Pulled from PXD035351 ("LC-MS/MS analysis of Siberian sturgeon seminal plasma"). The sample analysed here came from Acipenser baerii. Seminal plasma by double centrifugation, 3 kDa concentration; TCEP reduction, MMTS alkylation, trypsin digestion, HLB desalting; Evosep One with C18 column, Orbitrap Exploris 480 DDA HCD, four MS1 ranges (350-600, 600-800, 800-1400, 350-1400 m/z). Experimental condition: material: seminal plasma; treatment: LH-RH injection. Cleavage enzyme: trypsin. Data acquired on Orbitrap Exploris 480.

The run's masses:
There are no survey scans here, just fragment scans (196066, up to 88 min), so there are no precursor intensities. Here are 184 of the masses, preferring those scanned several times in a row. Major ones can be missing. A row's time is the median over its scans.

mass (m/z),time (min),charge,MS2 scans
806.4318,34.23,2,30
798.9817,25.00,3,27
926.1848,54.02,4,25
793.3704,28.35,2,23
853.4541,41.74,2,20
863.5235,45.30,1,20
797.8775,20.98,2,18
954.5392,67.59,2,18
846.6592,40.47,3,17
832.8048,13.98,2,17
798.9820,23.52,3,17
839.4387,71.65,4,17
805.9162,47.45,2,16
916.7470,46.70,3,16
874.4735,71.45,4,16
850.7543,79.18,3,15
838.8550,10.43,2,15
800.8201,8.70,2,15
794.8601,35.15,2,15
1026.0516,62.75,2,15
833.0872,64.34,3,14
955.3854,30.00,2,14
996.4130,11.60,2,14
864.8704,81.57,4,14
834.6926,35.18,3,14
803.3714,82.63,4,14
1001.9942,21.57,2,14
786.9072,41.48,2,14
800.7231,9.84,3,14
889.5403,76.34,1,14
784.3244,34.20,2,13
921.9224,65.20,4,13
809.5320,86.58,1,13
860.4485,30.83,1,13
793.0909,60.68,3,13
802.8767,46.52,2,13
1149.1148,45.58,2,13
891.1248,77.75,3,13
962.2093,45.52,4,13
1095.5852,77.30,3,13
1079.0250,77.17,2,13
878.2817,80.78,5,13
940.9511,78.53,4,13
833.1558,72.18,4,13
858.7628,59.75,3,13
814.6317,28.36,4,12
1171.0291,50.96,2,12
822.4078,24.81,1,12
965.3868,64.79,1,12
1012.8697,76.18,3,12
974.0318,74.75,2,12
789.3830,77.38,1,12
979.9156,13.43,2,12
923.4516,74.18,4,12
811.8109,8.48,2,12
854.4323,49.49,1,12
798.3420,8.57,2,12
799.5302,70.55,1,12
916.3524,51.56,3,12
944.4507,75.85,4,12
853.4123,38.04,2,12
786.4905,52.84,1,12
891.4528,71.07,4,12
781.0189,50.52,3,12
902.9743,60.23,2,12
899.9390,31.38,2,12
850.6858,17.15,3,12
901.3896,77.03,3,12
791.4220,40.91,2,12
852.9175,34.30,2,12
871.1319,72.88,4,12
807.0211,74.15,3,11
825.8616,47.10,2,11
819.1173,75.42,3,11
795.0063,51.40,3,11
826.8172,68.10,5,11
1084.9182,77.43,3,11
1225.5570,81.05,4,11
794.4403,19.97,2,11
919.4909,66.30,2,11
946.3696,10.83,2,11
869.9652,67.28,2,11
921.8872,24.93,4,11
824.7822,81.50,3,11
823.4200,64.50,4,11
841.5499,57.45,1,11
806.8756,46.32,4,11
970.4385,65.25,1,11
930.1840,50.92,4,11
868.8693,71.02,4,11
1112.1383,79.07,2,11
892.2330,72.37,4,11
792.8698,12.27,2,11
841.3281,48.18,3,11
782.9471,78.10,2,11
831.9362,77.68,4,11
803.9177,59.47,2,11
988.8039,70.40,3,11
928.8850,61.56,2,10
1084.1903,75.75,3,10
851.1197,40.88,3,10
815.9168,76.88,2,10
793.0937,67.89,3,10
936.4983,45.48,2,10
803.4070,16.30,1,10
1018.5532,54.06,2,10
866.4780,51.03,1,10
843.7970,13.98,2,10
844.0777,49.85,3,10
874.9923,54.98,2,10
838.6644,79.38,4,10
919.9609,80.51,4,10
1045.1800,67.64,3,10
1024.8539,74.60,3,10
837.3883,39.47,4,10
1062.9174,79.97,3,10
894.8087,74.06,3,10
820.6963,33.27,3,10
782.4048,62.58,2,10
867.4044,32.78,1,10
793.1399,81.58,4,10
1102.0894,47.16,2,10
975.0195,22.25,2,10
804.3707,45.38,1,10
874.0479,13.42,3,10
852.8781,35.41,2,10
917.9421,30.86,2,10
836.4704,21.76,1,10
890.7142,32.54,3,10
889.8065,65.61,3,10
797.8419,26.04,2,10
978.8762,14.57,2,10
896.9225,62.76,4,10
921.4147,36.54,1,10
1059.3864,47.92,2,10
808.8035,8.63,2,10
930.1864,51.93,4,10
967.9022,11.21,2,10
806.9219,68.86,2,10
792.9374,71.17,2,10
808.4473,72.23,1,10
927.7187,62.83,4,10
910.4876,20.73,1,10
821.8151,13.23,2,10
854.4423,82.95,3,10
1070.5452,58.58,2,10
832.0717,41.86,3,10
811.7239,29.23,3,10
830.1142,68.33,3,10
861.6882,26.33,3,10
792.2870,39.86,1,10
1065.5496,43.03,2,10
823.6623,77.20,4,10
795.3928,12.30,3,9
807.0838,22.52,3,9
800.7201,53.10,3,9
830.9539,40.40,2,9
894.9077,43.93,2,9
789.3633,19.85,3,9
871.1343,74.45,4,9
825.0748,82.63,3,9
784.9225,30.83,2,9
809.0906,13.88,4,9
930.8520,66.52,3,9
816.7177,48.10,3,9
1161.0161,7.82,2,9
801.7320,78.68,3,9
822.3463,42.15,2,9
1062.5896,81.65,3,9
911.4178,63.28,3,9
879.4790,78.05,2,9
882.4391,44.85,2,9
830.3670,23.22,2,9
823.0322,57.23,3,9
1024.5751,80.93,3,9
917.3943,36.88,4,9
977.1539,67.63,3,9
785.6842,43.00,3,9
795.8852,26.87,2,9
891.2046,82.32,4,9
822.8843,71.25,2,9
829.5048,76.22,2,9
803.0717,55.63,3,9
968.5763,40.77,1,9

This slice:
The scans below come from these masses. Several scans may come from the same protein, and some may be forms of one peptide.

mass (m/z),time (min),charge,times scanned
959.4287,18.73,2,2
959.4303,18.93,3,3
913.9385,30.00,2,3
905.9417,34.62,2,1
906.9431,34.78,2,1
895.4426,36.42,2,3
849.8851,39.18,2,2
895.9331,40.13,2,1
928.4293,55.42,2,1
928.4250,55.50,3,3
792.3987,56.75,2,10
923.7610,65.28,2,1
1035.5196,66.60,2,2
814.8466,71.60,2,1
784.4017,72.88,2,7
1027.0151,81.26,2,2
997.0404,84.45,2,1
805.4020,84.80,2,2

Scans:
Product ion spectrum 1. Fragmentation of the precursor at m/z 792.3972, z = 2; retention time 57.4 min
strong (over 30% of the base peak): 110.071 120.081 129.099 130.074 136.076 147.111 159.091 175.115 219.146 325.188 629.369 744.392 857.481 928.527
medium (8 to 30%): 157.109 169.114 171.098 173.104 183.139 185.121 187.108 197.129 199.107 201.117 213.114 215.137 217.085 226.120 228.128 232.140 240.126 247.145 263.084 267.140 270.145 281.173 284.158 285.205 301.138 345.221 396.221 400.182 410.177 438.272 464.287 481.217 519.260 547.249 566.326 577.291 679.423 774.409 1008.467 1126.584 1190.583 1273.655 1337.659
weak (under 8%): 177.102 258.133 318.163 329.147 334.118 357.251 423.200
Fragment ions:
y2+ +GR: 232.140
y3+ +I: 345.221
y6+ +GQV: 629.369
y7+ +D: 744.392
y8+ +I: 857.481
y9+ +A: 928.527
y11+ +DM[Oxidation]: 1190.583
y12+ +F: 1337.659
b2+ +VF: 247.145
y1-H2O+: 157.109
y11-CH4SO+: 1126.584
y12-CH4SO+: 1273.655
a2+: 219.146
internal DGQV: 400.182
imm F: 120.081
Assignment: VFFDM[Oxidation]AIDGQVIGR
Conf.: 99%

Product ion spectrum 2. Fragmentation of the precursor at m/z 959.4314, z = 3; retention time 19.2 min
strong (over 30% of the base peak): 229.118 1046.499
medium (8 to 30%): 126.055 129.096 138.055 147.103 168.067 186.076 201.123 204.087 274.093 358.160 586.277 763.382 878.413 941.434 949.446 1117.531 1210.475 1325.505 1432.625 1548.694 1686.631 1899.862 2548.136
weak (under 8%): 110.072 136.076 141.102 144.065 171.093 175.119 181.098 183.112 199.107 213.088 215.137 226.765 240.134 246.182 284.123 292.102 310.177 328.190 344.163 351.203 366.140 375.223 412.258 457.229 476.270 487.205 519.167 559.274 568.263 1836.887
Fragment ions:
y2+ +VK: 246.182
y3+ +E: 375.223
y4+ +T: 476.270
y7+ +GTE: 763.382
y8+ +N[Deamidated]: 878.413
y9+ +A: 949.446
y10+ +P: 1046.499
y11+ +A: 1117.531
y11++: 559.274
y16+: 1548.694
b2+ +EV: 229.118
b3+ +V: 328.190
b4+ +E: 457.229
b5+ +E: 586.277
b3-H2O+: 310.177
b5-H2O+: 568.263
a2+: 201.123
internal APA: 240.134
internal DAP: 284.123
internal VEE: 358.160
internal EEVE: 487.205
Assignment: EVVEEVEKEQEN[Deamidated]GSGDAPAN[Deamidated]GTETEVK
Conf.: 70%
Other candidates: EVVEEVEKEQENGSGDAPAN[Deamidated]GTETEVK selected as M+1 (5%); EVVEEVEKEQ[Deamidated]ENGSGDAPAN[Deamidated]GTETEVK (5%)

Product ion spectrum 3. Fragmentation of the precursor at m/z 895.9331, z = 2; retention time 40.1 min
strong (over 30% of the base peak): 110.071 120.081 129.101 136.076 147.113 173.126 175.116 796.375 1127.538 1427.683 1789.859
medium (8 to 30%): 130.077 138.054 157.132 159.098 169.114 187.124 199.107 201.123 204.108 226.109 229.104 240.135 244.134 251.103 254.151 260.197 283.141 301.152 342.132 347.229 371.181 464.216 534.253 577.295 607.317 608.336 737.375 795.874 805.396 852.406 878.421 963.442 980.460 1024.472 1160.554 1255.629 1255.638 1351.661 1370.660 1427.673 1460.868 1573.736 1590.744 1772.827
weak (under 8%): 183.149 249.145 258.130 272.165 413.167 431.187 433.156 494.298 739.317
Fragment ions:
y1+ +K: 147.113
y2+ +L: 260.197
y3+ +S: 347.229
y4+ +F: 494.298
y5+ +N: 608.336
y6+ +E: 737.375
y7+ +D: 852.406
y8+ +Q: 980.460
y9+ +F: 1127.538
y10+ +K: 1255.629
y11+ +N[Deamidated]: 1370.660
y12+ +G: 1427.683
y13+ +Y: 1590.744
y13++: 795.874
b2+ +SI: 201.123
y1-H2O+: 129.101
y8-NH3+: 963.442
a2+: 173.126
internal GN[Deamidated]K: 301.152
internal YGN[Deamidated]K: 464.216
imm F: 120.081
imm Y: 136.076
y13++ isotope: 796.375
Assignment: SIYGN[Deamidated]KFQDENFSLK
Conf.: 98%

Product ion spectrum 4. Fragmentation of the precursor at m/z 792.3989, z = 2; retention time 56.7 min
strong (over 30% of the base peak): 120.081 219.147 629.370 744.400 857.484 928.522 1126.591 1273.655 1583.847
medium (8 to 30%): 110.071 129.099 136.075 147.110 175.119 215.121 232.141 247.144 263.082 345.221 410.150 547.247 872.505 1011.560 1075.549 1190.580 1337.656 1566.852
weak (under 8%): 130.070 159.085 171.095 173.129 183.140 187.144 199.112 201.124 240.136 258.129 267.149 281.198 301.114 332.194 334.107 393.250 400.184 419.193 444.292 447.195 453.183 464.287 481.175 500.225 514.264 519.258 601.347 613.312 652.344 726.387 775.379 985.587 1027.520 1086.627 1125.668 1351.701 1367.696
Same precursor as scan 1. The peaks in common include that scan's y2+, y3+, y6+, y7+, y8+, y9+, y11+ and y12+.
Fragment ions:
y1+ +R: 175.119
y2+ +G: 232.141
y3+ +I: 345.221
y4+ +V: 444.292
y6+ +GQ: 629.370
y7+ +D: 744.400
y8+ +I: 857.484
y9+ +A: 928.522
y10+ +M[Oxidation]: 1075.549
y11+ +D: 1190.580
y12+ +F: 1337.656
b2+ +VF: 247.144
y7-H2O+: 726.387
y10-CH4SO+: 1011.560
y11-CH4SO+: 1126.591
y12-CH4SO+: 1273.655
a2+: 219.147
internal DGQ: 301.114
internal DM[Oxidation]A: 334.107
internal DGQV: 400.184
internal FDM[Oxidation]A: 481.175
imm F: 120.081
Assignment: VFFDM[Oxidation]AIDGQVIGR
Conf.: 99%

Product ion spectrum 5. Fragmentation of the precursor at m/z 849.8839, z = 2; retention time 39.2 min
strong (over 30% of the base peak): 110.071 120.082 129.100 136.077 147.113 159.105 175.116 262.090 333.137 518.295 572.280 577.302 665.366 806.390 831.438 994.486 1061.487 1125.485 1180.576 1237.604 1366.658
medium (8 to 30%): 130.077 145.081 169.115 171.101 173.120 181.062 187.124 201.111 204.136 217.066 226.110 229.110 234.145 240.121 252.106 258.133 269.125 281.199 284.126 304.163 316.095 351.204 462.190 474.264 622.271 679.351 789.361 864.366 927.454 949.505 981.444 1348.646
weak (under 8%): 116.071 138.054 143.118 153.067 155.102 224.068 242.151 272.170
Fragment ions:
y1+ +K: 147.113
y2+ +S: 234.145
y5+ +GQV: 518.295
y6+ +F: 665.366
y9+ +DDV: 994.486
y11+ +SV: 1180.576
y12+ +G: 1237.604
y13+ +E: 1366.658
b2+ +M[Oxidation]N: 262.090
y13-H2O+: 1348.646
b3-CH4SO+: 269.125
b3-NH3+: 316.095
imm F: 120.082
Assignment: M[Oxidation]NAEGSVDDVFGQVSK
Conf.: 99%

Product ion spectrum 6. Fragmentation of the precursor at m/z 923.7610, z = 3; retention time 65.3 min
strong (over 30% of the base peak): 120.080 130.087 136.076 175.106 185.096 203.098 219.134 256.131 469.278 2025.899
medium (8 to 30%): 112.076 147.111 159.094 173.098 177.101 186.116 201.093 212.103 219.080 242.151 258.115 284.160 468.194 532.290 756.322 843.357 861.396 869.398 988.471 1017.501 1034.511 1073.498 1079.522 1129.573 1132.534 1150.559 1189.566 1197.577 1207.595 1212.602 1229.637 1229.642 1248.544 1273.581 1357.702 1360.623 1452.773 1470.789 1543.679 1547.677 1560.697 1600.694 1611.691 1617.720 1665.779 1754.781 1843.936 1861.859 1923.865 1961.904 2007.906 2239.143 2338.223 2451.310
Fragment ions:
y1+ +K: 147.111
y4+ +C[Methylthio]TA: 468.194
y7+ +FFV: 861.396
y11+: 1248.544
y14+ +PNT: 1560.697
y15+ +G: 1617.720
b11+: 1079.522
b12+ +A: 1150.559
b13+ +G: 1207.595
y1-NH3+: 130.087
y14-NH3+: 1543.679
y15-NH3+: 1600.694
b12-H2O+: 1132.534
b13-H2O+: 1189.566
internal GPG: 212.103
internal TGP: 256.131
imm F: 120.080
Assignment: HTGPGILSMANAGPNTN[Deamidated]GSQFFVC[Methylthio]TAK selected as M+2
Conf.: 55%

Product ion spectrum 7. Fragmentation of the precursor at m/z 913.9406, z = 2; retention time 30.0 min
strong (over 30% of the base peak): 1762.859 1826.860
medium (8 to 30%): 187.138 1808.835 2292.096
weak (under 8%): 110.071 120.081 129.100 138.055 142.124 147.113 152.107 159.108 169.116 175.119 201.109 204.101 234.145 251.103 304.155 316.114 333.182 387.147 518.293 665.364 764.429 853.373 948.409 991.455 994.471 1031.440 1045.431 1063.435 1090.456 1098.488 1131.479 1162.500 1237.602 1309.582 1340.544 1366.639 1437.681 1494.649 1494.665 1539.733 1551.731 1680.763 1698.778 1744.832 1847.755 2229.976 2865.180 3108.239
Against scan 5, the neutral mass is about 128.11 Da heavier. Shared peaks include that scan's y1+, y2+, y5+, y6+, y9+, y12+ and y13+.
Fragment ions:
y1+ +K: 147.113
y2+ +S: 234.145
y5+ +GQV: 518.293
y6+ +F: 665.364
y7+ +V: 764.429
y9+ +DD: 994.471
y12+ +GSV: 1237.602
y13+ +E: 1366.639
y14+ +A: 1437.681
y15+ +N: 1551.731
y16+ +M[Oxidation]: 1698.778
b9+: 948.409
b10+ +D: 1063.435
b11+ +V: 1162.500
b12+ +F: 1309.582
b14+ +GQ: 1494.649
b16+ +VS: 1680.763
b10-H2O+: 1045.431
parent+: 1826.860
imm F: 120.081
Assignment: KM[Oxidation]NAEGSVDDVFGQVSK
Conf.: 90%

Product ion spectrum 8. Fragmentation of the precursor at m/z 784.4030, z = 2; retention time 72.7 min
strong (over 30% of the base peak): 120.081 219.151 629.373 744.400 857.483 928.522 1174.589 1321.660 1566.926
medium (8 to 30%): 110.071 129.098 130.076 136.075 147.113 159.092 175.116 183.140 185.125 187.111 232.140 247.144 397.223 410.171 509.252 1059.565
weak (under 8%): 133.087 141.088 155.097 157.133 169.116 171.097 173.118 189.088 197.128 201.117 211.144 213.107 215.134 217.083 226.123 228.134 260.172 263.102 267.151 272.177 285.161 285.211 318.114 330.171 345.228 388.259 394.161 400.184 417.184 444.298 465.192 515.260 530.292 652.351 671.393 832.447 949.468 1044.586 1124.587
Compared with scan 1, the neutral mass is about 15.99 Da lighter. The peaks in common include that scan's b2+, y2+, y3+, y6+, y7+, y8+ and y9+. Shifted by that mass: scan 1's y11+ to 1174.589, y12+ to 1321.660.
Fragment ions:
y1+ +R: 175.116
y2+ +G: 232.140
y3+ +I: 345.228
y4+ +V: 444.298
y6+ +GQ: 629.373
y7+ +D: 744.400
y8+ +I: 857.483
y9+ +A: 928.522
y10+ +M: 1059.565
y11+ +D: 1174.589
y12+ +F: 1321.660
b2+ +VF: 247.144
a2+: 219.151
internal QV: 228.134
internal FD: 263.102
internal DMA: 318.114
internal DGQV: 400.184
internal FFD: 410.171
imm F: 120.081
Assignment: VFFDMAIDGQVIGR
Conf.: 99%

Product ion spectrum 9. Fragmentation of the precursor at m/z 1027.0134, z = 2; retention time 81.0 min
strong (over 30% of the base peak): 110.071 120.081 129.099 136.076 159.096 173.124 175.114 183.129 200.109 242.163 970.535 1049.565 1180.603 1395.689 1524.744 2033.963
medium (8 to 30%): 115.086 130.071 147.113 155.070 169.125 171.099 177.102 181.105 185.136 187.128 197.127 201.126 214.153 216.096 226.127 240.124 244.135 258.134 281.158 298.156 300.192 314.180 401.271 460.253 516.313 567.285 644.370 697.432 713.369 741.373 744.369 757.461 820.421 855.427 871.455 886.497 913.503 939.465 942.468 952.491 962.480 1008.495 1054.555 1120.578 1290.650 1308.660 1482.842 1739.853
Fragment ions:
y4+: 516.313
y5+ +Q: 644.370
y6+ +L: 757.461
y7+ +E: 886.497
y8+ +Y: 1049.565
y9+ +M: 1180.603
y10+ +Q: 1308.660
y11+ +S: 1395.689
y12+ +E: 1524.744
y14+ +SQ: 1739.853
b2+ +SI: 201.126
y10-H2O+: 1290.650
b8-H2O+: 855.427
imm Y: 136.076
Assignment: SIISQESQMYELQDLLR
Conf.: 99%

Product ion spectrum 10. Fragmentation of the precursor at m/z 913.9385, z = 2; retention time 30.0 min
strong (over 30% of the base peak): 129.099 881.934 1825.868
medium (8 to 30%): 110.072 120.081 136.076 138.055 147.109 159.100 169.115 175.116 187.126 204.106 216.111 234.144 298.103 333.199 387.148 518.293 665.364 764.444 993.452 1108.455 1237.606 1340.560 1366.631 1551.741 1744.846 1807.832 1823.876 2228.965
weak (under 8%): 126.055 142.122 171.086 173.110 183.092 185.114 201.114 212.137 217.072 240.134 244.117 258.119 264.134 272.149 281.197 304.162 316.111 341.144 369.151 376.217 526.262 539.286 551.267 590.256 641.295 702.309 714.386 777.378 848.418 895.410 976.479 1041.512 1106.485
The same precursor as scan 7 and at about the same time. Recurring here: that scan's y2+, y5+, y6+, y7+, y12+, y13+ and y15+.
Fragment ions:
y2+ +SK: 234.144
y5+ +GQV: 518.293
y6+ +F: 665.364
y7+ +V: 764.444
y12+: 1237.606
y13+ +E: 1366.631
y15+ +NA: 1551.741
b5+: 590.256
y9-H2O+: 976.479
b2-CH4SO+: 212.137
b5-CH4SO+: 526.262
parent-CH4SO++: 881.934
imm F: 120.081
Assignment: KM[Oxidation]NAEGSVDDVFGQVSK
Conf.: 90%

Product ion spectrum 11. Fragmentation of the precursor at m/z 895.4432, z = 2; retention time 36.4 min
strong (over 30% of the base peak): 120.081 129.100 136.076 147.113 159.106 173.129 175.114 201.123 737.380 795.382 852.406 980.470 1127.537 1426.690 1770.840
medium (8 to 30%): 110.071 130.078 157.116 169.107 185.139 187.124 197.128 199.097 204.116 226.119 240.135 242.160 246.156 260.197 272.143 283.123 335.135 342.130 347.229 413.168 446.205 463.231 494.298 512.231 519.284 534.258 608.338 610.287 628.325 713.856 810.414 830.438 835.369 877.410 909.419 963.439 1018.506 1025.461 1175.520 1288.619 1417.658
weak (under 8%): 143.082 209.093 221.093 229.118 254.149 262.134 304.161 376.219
Compared with scan 3, this peptide measures about 0.98 Da lighter. The peaks in common include scan 3's y2+, y3+, y4+, y5+, y6+, y7+, y8+ and y9+. Moved by the same mass, divided by the ion's charge: scan 3's y12+ to 1426.690, y13++ to 795.382.
Fragment ions:
y1+ +K: 147.113
y2+ +L: 260.197
y3+ +S: 347.229
y4+ +F: 494.298
y5+ +N: 608.338
y6+ +E: 737.380
y7+ +D: 852.406
y8+ +Q: 980.470
y9+ +F: 1127.537
y10++ +K: 628.325
y12+ +GN: 1426.690
y12++: 713.856
y13++ +Y: 795.382
b2+ +SI: 201.123
b7+: 810.414
y8-NH3+: 963.439
a2+: 173.129
internal YG: 221.093
internal YGN: 335.135
internal YGNK: 463.231
imm F: 120.081
imm Y: 136.076
Assignment: SIYGNKFQDENFSLK
Conf.: 99%

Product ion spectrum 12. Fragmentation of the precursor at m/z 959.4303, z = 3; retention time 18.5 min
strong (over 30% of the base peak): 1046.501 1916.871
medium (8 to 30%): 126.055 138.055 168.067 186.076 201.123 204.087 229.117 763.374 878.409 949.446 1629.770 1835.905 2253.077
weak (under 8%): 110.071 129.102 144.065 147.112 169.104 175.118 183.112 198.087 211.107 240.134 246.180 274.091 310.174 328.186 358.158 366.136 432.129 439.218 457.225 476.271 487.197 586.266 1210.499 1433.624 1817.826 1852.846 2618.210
Fragment ions:
y1+ +K: 147.112
y2+ +V: 246.180
y4+ +TE: 476.271
y7+ +GTE: 763.374
y8+ +N[Deamidated]: 878.409
y9+ +A: 949.446
y10+ +P: 1046.501
y15+: 1433.624
b2+ +EV: 229.117
b3+ +V: 328.186
b4+ +E: 457.225
b5+ +E: 586.266
y1-H2O+: 129.102
b2-H2O+: 211.107
b3-H2O+: 310.174
b4-H2O+: 439.218
a2+: 201.123
internal APA: 240.134
internal VEE: 358.158
Assignment: EVVEEVEKEQEN[Deamidated]GSGDAPAN[Deamidated]GTETEVK
Conf.: 75%
Other candidates: EVVEEVEKEQENGSGDAPAN[Deamidated]GTETEVK selected as M+1 (10%); EVVEEVEKEQ[Deamidated]ENGSGDAPAN[Deamidated]GTETEVK (5%)

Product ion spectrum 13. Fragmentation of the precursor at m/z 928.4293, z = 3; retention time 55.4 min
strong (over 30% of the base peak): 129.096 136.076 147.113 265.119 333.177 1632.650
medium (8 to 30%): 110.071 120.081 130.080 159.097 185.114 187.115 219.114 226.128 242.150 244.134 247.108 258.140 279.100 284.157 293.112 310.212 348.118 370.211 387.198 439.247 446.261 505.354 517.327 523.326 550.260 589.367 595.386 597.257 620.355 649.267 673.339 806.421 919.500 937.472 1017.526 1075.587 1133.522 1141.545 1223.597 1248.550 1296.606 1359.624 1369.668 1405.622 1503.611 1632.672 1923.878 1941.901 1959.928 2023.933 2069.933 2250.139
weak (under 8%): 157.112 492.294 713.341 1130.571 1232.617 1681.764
Fragment ions: none made
Assignment: not identified

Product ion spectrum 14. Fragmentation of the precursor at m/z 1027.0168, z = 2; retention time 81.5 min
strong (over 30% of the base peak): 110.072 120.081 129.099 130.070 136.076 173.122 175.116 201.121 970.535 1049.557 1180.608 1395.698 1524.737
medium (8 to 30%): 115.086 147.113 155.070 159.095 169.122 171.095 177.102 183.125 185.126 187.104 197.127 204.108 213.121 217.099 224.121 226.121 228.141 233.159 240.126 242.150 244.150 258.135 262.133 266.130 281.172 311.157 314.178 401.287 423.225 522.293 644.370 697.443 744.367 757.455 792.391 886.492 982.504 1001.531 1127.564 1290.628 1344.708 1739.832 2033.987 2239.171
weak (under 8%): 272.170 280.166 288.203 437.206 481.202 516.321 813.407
The same precursor as scan 9 and at about the same time. Shared peaks include that scan's y5+, y6+, y7+, y8+, y9+, y11+, y12+ and y14+.
Fragment ions:
y1+ +R: 175.116
y2+ +L: 288.203
y3+ +L: 401.287
y4+ +D: 516.321
y5+ +Q: 644.370
y6+ +L: 757.455
y7+ +E: 886.492
y8+ +Y: 1049.557
y9+ +M: 1180.608
y11+ +SQ: 1395.698
y12+ +E: 1524.737
y14+ +SQ: 1739.832
b2+ +SI: 201.121
y10-H2O+: 1290.628
imm Y: 136.076
Assignment: SIISQESQMYELQDLLR
Conf.: 99%

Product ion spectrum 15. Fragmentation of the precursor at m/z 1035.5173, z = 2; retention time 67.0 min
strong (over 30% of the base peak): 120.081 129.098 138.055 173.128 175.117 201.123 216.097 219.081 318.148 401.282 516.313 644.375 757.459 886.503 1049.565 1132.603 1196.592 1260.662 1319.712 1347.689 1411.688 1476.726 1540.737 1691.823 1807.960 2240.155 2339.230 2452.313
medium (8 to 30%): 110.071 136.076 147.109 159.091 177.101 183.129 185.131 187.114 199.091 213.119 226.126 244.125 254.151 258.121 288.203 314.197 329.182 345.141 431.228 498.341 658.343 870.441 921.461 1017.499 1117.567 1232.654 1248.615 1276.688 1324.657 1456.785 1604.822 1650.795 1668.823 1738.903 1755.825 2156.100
Fragment ions:
y1+ +R: 175.117
y2+ +L: 288.203
y3+ +L: 401.282
y4+ +D: 516.313
y5+ +Q: 644.375
y6+ +L: 757.459
y7+ +E: 886.503
y8+ +Y: 1049.565
y9+ +M[Oxidation]: 1196.592
y10+ +Q: 1324.657
y11+ +S: 1411.688
y12+ +E: 1540.737
y14+ +SQ: 1755.825
b2+ +SI: 201.123
b6+: 658.343
y9-CH4SO+: 1132.603
y10-CH4SO+: 1260.662
y11-CH4SO+: 1347.689
y12-CH4SO+: 1476.726
y13-H2O+: 1650.795
y14-CH4SO+: 1691.823
a2+: 173.128
internal SQ: 216.097
internal ISQ: 329.182
internal SQE: 345.141
imm Y: 136.076
Assignment: SIISQESQM[Oxidation]YELQDLLR selected as M+1
Conf.: 99%

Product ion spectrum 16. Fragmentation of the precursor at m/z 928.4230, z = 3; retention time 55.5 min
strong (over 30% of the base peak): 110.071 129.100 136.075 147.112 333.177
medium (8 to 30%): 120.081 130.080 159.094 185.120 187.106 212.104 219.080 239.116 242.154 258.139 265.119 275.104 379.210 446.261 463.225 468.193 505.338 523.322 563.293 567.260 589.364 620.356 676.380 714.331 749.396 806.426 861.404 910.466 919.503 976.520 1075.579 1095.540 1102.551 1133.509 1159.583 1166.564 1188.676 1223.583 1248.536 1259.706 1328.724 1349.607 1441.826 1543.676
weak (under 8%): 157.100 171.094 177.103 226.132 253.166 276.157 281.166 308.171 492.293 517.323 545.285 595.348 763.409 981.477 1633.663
Fragment ions:
y1+ +K: 147.112
y4+ +C[Methylthio]TA: 468.193
y5+ +V: 567.260
y6+ +F: 714.331
y7+ +F: 861.404
y10+ +GSQ: 1133.509
y11+ +N[Deamidated]: 1248.536
b2+ +HT: 239.116
b6+: 563.293
b7+ +L: 676.380
b8+ +S: 763.409
b10+ +M[Oxidation]A: 981.477
b11+ +N: 1095.540
b12+ +A: 1166.564
b13+ +G: 1223.583
b6-H2O+: 545.285
b13-CH4SO+: 1159.583
internal GPG: 212.104
imm H: 110.071
imm F: 120.081
Assignment: HTGPGILSM[Oxidation]ANAGPNTN[Deamidated]GSQFFVC[Methylthio]TAK
Conf.: 90%

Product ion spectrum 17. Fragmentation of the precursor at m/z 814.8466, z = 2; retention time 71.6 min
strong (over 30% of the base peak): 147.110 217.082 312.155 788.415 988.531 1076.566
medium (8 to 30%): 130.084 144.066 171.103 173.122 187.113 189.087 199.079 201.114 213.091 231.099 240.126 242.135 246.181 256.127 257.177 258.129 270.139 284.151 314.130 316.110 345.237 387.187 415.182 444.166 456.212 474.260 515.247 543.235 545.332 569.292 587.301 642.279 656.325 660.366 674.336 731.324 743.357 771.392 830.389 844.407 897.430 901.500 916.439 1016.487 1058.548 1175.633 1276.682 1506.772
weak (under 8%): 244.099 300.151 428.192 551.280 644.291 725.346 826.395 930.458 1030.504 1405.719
Fragment ions:
y2+ +VK: 246.181
b3+ +ADI: 300.151
b4+ +D: 415.182
y1-NH3+: 130.084
a4+: 387.187
Assignment: ADIDRTQC[Methylthio]DLC[Methylthio]GVK
Conf.: 60%

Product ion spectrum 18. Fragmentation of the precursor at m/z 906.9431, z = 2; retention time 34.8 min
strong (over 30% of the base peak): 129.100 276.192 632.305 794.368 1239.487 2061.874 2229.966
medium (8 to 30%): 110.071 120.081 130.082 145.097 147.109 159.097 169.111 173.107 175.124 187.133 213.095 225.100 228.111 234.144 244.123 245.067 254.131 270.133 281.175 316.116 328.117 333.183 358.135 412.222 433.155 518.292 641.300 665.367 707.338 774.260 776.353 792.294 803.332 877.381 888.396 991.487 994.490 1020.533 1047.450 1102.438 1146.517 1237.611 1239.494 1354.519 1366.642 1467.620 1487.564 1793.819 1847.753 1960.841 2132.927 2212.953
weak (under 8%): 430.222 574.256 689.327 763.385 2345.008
Fragment ions:
y2+ +SK: 234.144
y5+ +GQV: 518.292
y6+ +F: 665.367
y9+ +DDV: 994.490
y12+ +GSV: 1237.611
y13+ +E: 1366.642
y15++ +NA: 776.353
b5+: 574.256
b10+: 1047.450
b11+ +V: 1146.517
imm F: 120.081
Assignment: KMNAEGSVDDVFGQVSK selected as M+2
Conf.: 90%

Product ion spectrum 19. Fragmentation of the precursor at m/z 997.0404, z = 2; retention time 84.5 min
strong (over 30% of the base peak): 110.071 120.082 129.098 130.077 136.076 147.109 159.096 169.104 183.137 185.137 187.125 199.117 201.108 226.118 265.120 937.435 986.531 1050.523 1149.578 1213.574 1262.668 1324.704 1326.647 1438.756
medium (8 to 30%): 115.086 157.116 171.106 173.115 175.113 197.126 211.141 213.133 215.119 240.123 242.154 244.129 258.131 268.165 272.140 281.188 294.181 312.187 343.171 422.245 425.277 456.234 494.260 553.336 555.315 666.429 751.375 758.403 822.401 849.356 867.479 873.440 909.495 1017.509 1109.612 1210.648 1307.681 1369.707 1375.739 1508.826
Fragment ions:
y4+: 494.260
y7+ +GAE: 751.375
y8+ +A: 822.401
y9+ +D: 937.435
y10+ +I: 1050.523
y11+ +Y: 1213.574
y12+ +L: 1326.647
b3+ +IGA: 242.154
b6+ +PTL: 553.336
b7+ +L: 666.429
y8-CH4SO+: 758.403
y9-CH4SO+: 873.440
y11-CH4SO+: 1149.578
y12-CH4SO+: 1262.668
b5-H2O+: 422.245
internal GAP: 226.118
internal PTLL: 425.277
imm Y: 136.076
Assignment: IGAPTLLLYIDAGAETM[Oxidation]VK selected as M+1
Conf.: 99%

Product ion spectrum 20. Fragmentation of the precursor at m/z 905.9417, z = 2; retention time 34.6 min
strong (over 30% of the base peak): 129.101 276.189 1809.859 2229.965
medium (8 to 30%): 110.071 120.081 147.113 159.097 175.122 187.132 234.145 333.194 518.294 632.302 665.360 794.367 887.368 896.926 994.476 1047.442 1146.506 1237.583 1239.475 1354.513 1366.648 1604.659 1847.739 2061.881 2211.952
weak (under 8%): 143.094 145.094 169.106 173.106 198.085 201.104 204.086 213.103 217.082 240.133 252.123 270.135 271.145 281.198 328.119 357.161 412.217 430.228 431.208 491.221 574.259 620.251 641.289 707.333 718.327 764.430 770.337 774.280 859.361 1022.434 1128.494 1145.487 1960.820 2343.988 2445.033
Relative to scan 10, the neutral mass is about 15.99 Da lighter. Shared peaks include scan 10's y2+, y5+, y6+, y7+ and y13+. Shifted by that mass: that scan's b5+ to 574.259.
Fragment ions:
y1+ +K: 147.113
y2+ +S: 234.145
y5+ +GQV: 518.294
y6+ +F: 665.360
y7+ +V: 764.430
y9+ +DD: 994.476
y13+: 1366.648
b5+: 574.259
b7+ +GS: 718.327
b10+ +VDD: 1047.442
b11+ +V: 1146.506
y1-H2O+: 129.101
b3-NH3+: 357.161
b11-H2O+: 1128.494
parent-H2O++: 896.926
imm F: 120.081
Assignment: KMNAEGSVDDVFGQVSK
Conf.: 99%

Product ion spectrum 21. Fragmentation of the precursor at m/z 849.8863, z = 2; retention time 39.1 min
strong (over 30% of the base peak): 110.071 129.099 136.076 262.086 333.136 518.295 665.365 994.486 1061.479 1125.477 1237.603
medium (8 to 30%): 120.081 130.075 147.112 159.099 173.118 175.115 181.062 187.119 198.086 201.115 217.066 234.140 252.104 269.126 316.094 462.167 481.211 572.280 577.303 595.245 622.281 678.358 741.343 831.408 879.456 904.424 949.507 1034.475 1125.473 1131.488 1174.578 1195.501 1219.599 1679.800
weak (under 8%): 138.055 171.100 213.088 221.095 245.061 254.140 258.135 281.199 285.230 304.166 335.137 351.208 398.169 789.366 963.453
The same precursor as scan 5 and at about the same time. The peaks in common include that scan's b2+, y1+, y2+, y5+, y6+, y9+ and y12+.
Fragment ions:
y1+ +K: 147.112
y2+ +S: 234.140
y5+ +GQV: 518.295
y6+ +F: 665.365
y8+ +DV: 879.456
y9+ +D: 994.486
y12+ +GSV: 1237.603
b2+ +M[Oxidation]N: 262.086
b4+ +AE: 462.167
y12-H2O+: 1219.599
b2-CH4SO+: 198.086
b2-NH3+: 245.061
b3-CH4SO+: 269.126
b3-NH3+: 316.094
b4-CH4SO+: 398.169
internal VFG: 304.166
imm F: 120.081
Assignment: M[Oxidation]NAEGSVDDVFGQVSK
Conf.: 99%

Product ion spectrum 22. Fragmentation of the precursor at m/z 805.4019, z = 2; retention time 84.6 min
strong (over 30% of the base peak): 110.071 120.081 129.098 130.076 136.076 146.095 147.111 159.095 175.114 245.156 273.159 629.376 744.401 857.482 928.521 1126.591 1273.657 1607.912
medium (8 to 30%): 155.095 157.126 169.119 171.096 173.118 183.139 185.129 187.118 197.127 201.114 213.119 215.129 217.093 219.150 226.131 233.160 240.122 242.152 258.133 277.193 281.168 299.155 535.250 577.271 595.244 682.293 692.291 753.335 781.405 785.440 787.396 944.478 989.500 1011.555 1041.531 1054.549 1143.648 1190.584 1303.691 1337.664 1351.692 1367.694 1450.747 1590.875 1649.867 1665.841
Relative to scan 4, this peptide measures about 26.01 Da heavier. Shared peaks include scan 4's y6+, y7+, y8+, y9+, y11+ and y12+.
Fragment ions:
y6+: 629.376
y7+ +D: 744.401
y8+ +I: 857.482
y9+ +A: 928.521
y11+ +DM[Oxidation]: 1190.584
y12+ +F: 1337.664
b2+ +[Delta:H(2)C(2)]-VF: 273.159
b4+ +FD: 535.250
b5+ +M[Oxidation]: 682.293
b6+ +A: 753.335
y10-CH4SO+: 1011.555
y11-CH4SO+: 1126.591
y12-CH4SO+: 1273.657
imm F: 120.081
Assignment: [Delta:H(2)C(2)]-VFFDM[Oxidation]AIDGQVIGR
Conf.: 85%

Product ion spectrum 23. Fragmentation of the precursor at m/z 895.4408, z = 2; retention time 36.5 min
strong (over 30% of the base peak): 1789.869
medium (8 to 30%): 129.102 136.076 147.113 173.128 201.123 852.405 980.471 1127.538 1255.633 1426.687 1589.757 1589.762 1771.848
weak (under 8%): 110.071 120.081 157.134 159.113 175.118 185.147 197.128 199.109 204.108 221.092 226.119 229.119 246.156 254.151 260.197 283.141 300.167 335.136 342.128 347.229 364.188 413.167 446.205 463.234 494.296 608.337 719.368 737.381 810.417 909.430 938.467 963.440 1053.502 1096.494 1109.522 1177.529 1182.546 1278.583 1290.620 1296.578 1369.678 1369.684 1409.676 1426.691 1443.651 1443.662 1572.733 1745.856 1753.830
The same precursor as scan 11 and at about the same time. The peaks in common include scan 11's y3+, y4+, y5+, y6+, y7+, y8+, y9+ and y12+.
Fragment ions:
y1+ +K: 147.113
y2+ +L: 260.197
y3+ +S: 347.229
y4+ +F: 494.296
y5+ +N: 608.337
y6+ +E: 737.381
y7+ +D: 852.405
y8+ +Q: 980.471
y9+ +F: 1127.538
y10+ +K: 1255.633
y11+ +N: 1369.678
y12+ +G: 1426.691
y13+ +Y: 1589.762
b2+ +SI: 201.123
b3+ +Y: 364.188
b7+: 810.417
b8+ +Q: 938.467
b9+ +D: 1053.502
b10+ +E: 1182.546
b11+ +N: 1296.578
b12+ +F: 1443.651
y1-H2O+: 129.102
y6-H2O+: 719.368
y8-NH3+: 963.440
y9-H2O+: 1109.522
y12-NH3+: 1409.676
y13-NH3+: 1572.733
b11-H2O+: 1278.583
a2+: 173.128
parent+: 1789.869
internal YG: 221.092
internal GNK: 300.167
internal YGN: 335.136
internal YGNK: 463.234
imm F: 120.081
imm Y: 136.076
Assignment: SIYGNKFQDENFSLK
Conf.: 99%

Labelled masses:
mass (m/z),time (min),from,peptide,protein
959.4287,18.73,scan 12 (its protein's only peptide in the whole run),EVVEEVEKEQEN[Deamidated]GSGDAPAN[Deamidated]GTETEVK (modification uncertain),Parathymosin (A0A444V399) (rests on one peptide)
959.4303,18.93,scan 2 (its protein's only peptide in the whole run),EVVEEVEKEQEN[Deamidated]GSGDAPAN[Deamidated]GTETEVK (modification uncertain),Parathymosin (A0A444V399) (rests on one peptide)
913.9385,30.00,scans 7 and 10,KM[Oxidation]NAEGSVDDVFGQVSK,AK1
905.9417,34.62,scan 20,KMNAEGSVDDVFGQVSK,AK1
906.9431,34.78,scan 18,KMNAEGSVDDVFGQVSK selected as M+2,AK1
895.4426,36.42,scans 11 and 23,SIYGNKFQDENFSLK,CYPA
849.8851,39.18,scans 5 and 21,M[Oxidation]NAEGSVDDVFGQVSK,AK1
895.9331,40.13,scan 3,SIYGN[Deamidated]KFQDENFSLK,CYPA
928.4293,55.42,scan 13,unassigned,-
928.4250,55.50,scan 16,HTGPGILSM[Oxidation]ANAGPNTN[Deamidated]GSQFFVC[Methylthio]TAK,CYPA
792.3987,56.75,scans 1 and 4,VFFDM[Oxidation]AIDGQVIGR,CYPA
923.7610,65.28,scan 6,HTGPGILSMANAGPNTN[Deamidated]GSQFFVC[Methylthio]TAK selected as M+2 (uncertain),"CYPA, if the peptide is right"
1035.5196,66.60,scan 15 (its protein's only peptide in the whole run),SIISQESQM[Oxidation]YELQDLLR selected as M+1,Fgg (rests on one peptide)
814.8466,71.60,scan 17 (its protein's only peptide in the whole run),ADIDRTQC[Methylthio]DLC[Methylthio]GVK (uncertain),"TPR and ankyrin repeat-containing protein 1 (A0A662YW99), if the peptide is right (rests on one peptide)"
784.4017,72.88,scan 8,VFFDMAIDGQVIGR,CYPA
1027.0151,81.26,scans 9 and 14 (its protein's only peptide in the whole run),SIISQESQMYELQDLLR,Fgg (rests on one peptide)
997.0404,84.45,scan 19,IGAPTLLLYIDAGAETM[Oxidation]VK selected as M+1,AK1
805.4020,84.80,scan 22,[Delta:H(2)C(2)]-VFFDM[Oxidation]AIDGQVIGR,CYPA

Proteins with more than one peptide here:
- Scans 1, 3, 4, 8, 11, 16, 22 and 23: 3 peptides of Peptidyl-prolyl cis-trans isomerase (CYPA, A0AAD8FV36, Acipenser oxyrinchus). These scans cover residues 6-19 and 77-118 of its 164 residues. Scan 6 may belong here too.
- Scans 5, 7, 10, 18, 19, 20 and 21: 3 peptides of Adenylate kinase isoenzyme 5 isoform X1 (AK1, A0AAD8CCU2, Acipenser oxyrinchus). These scans cover residues 53-71 and 116-132 of its 138 residues.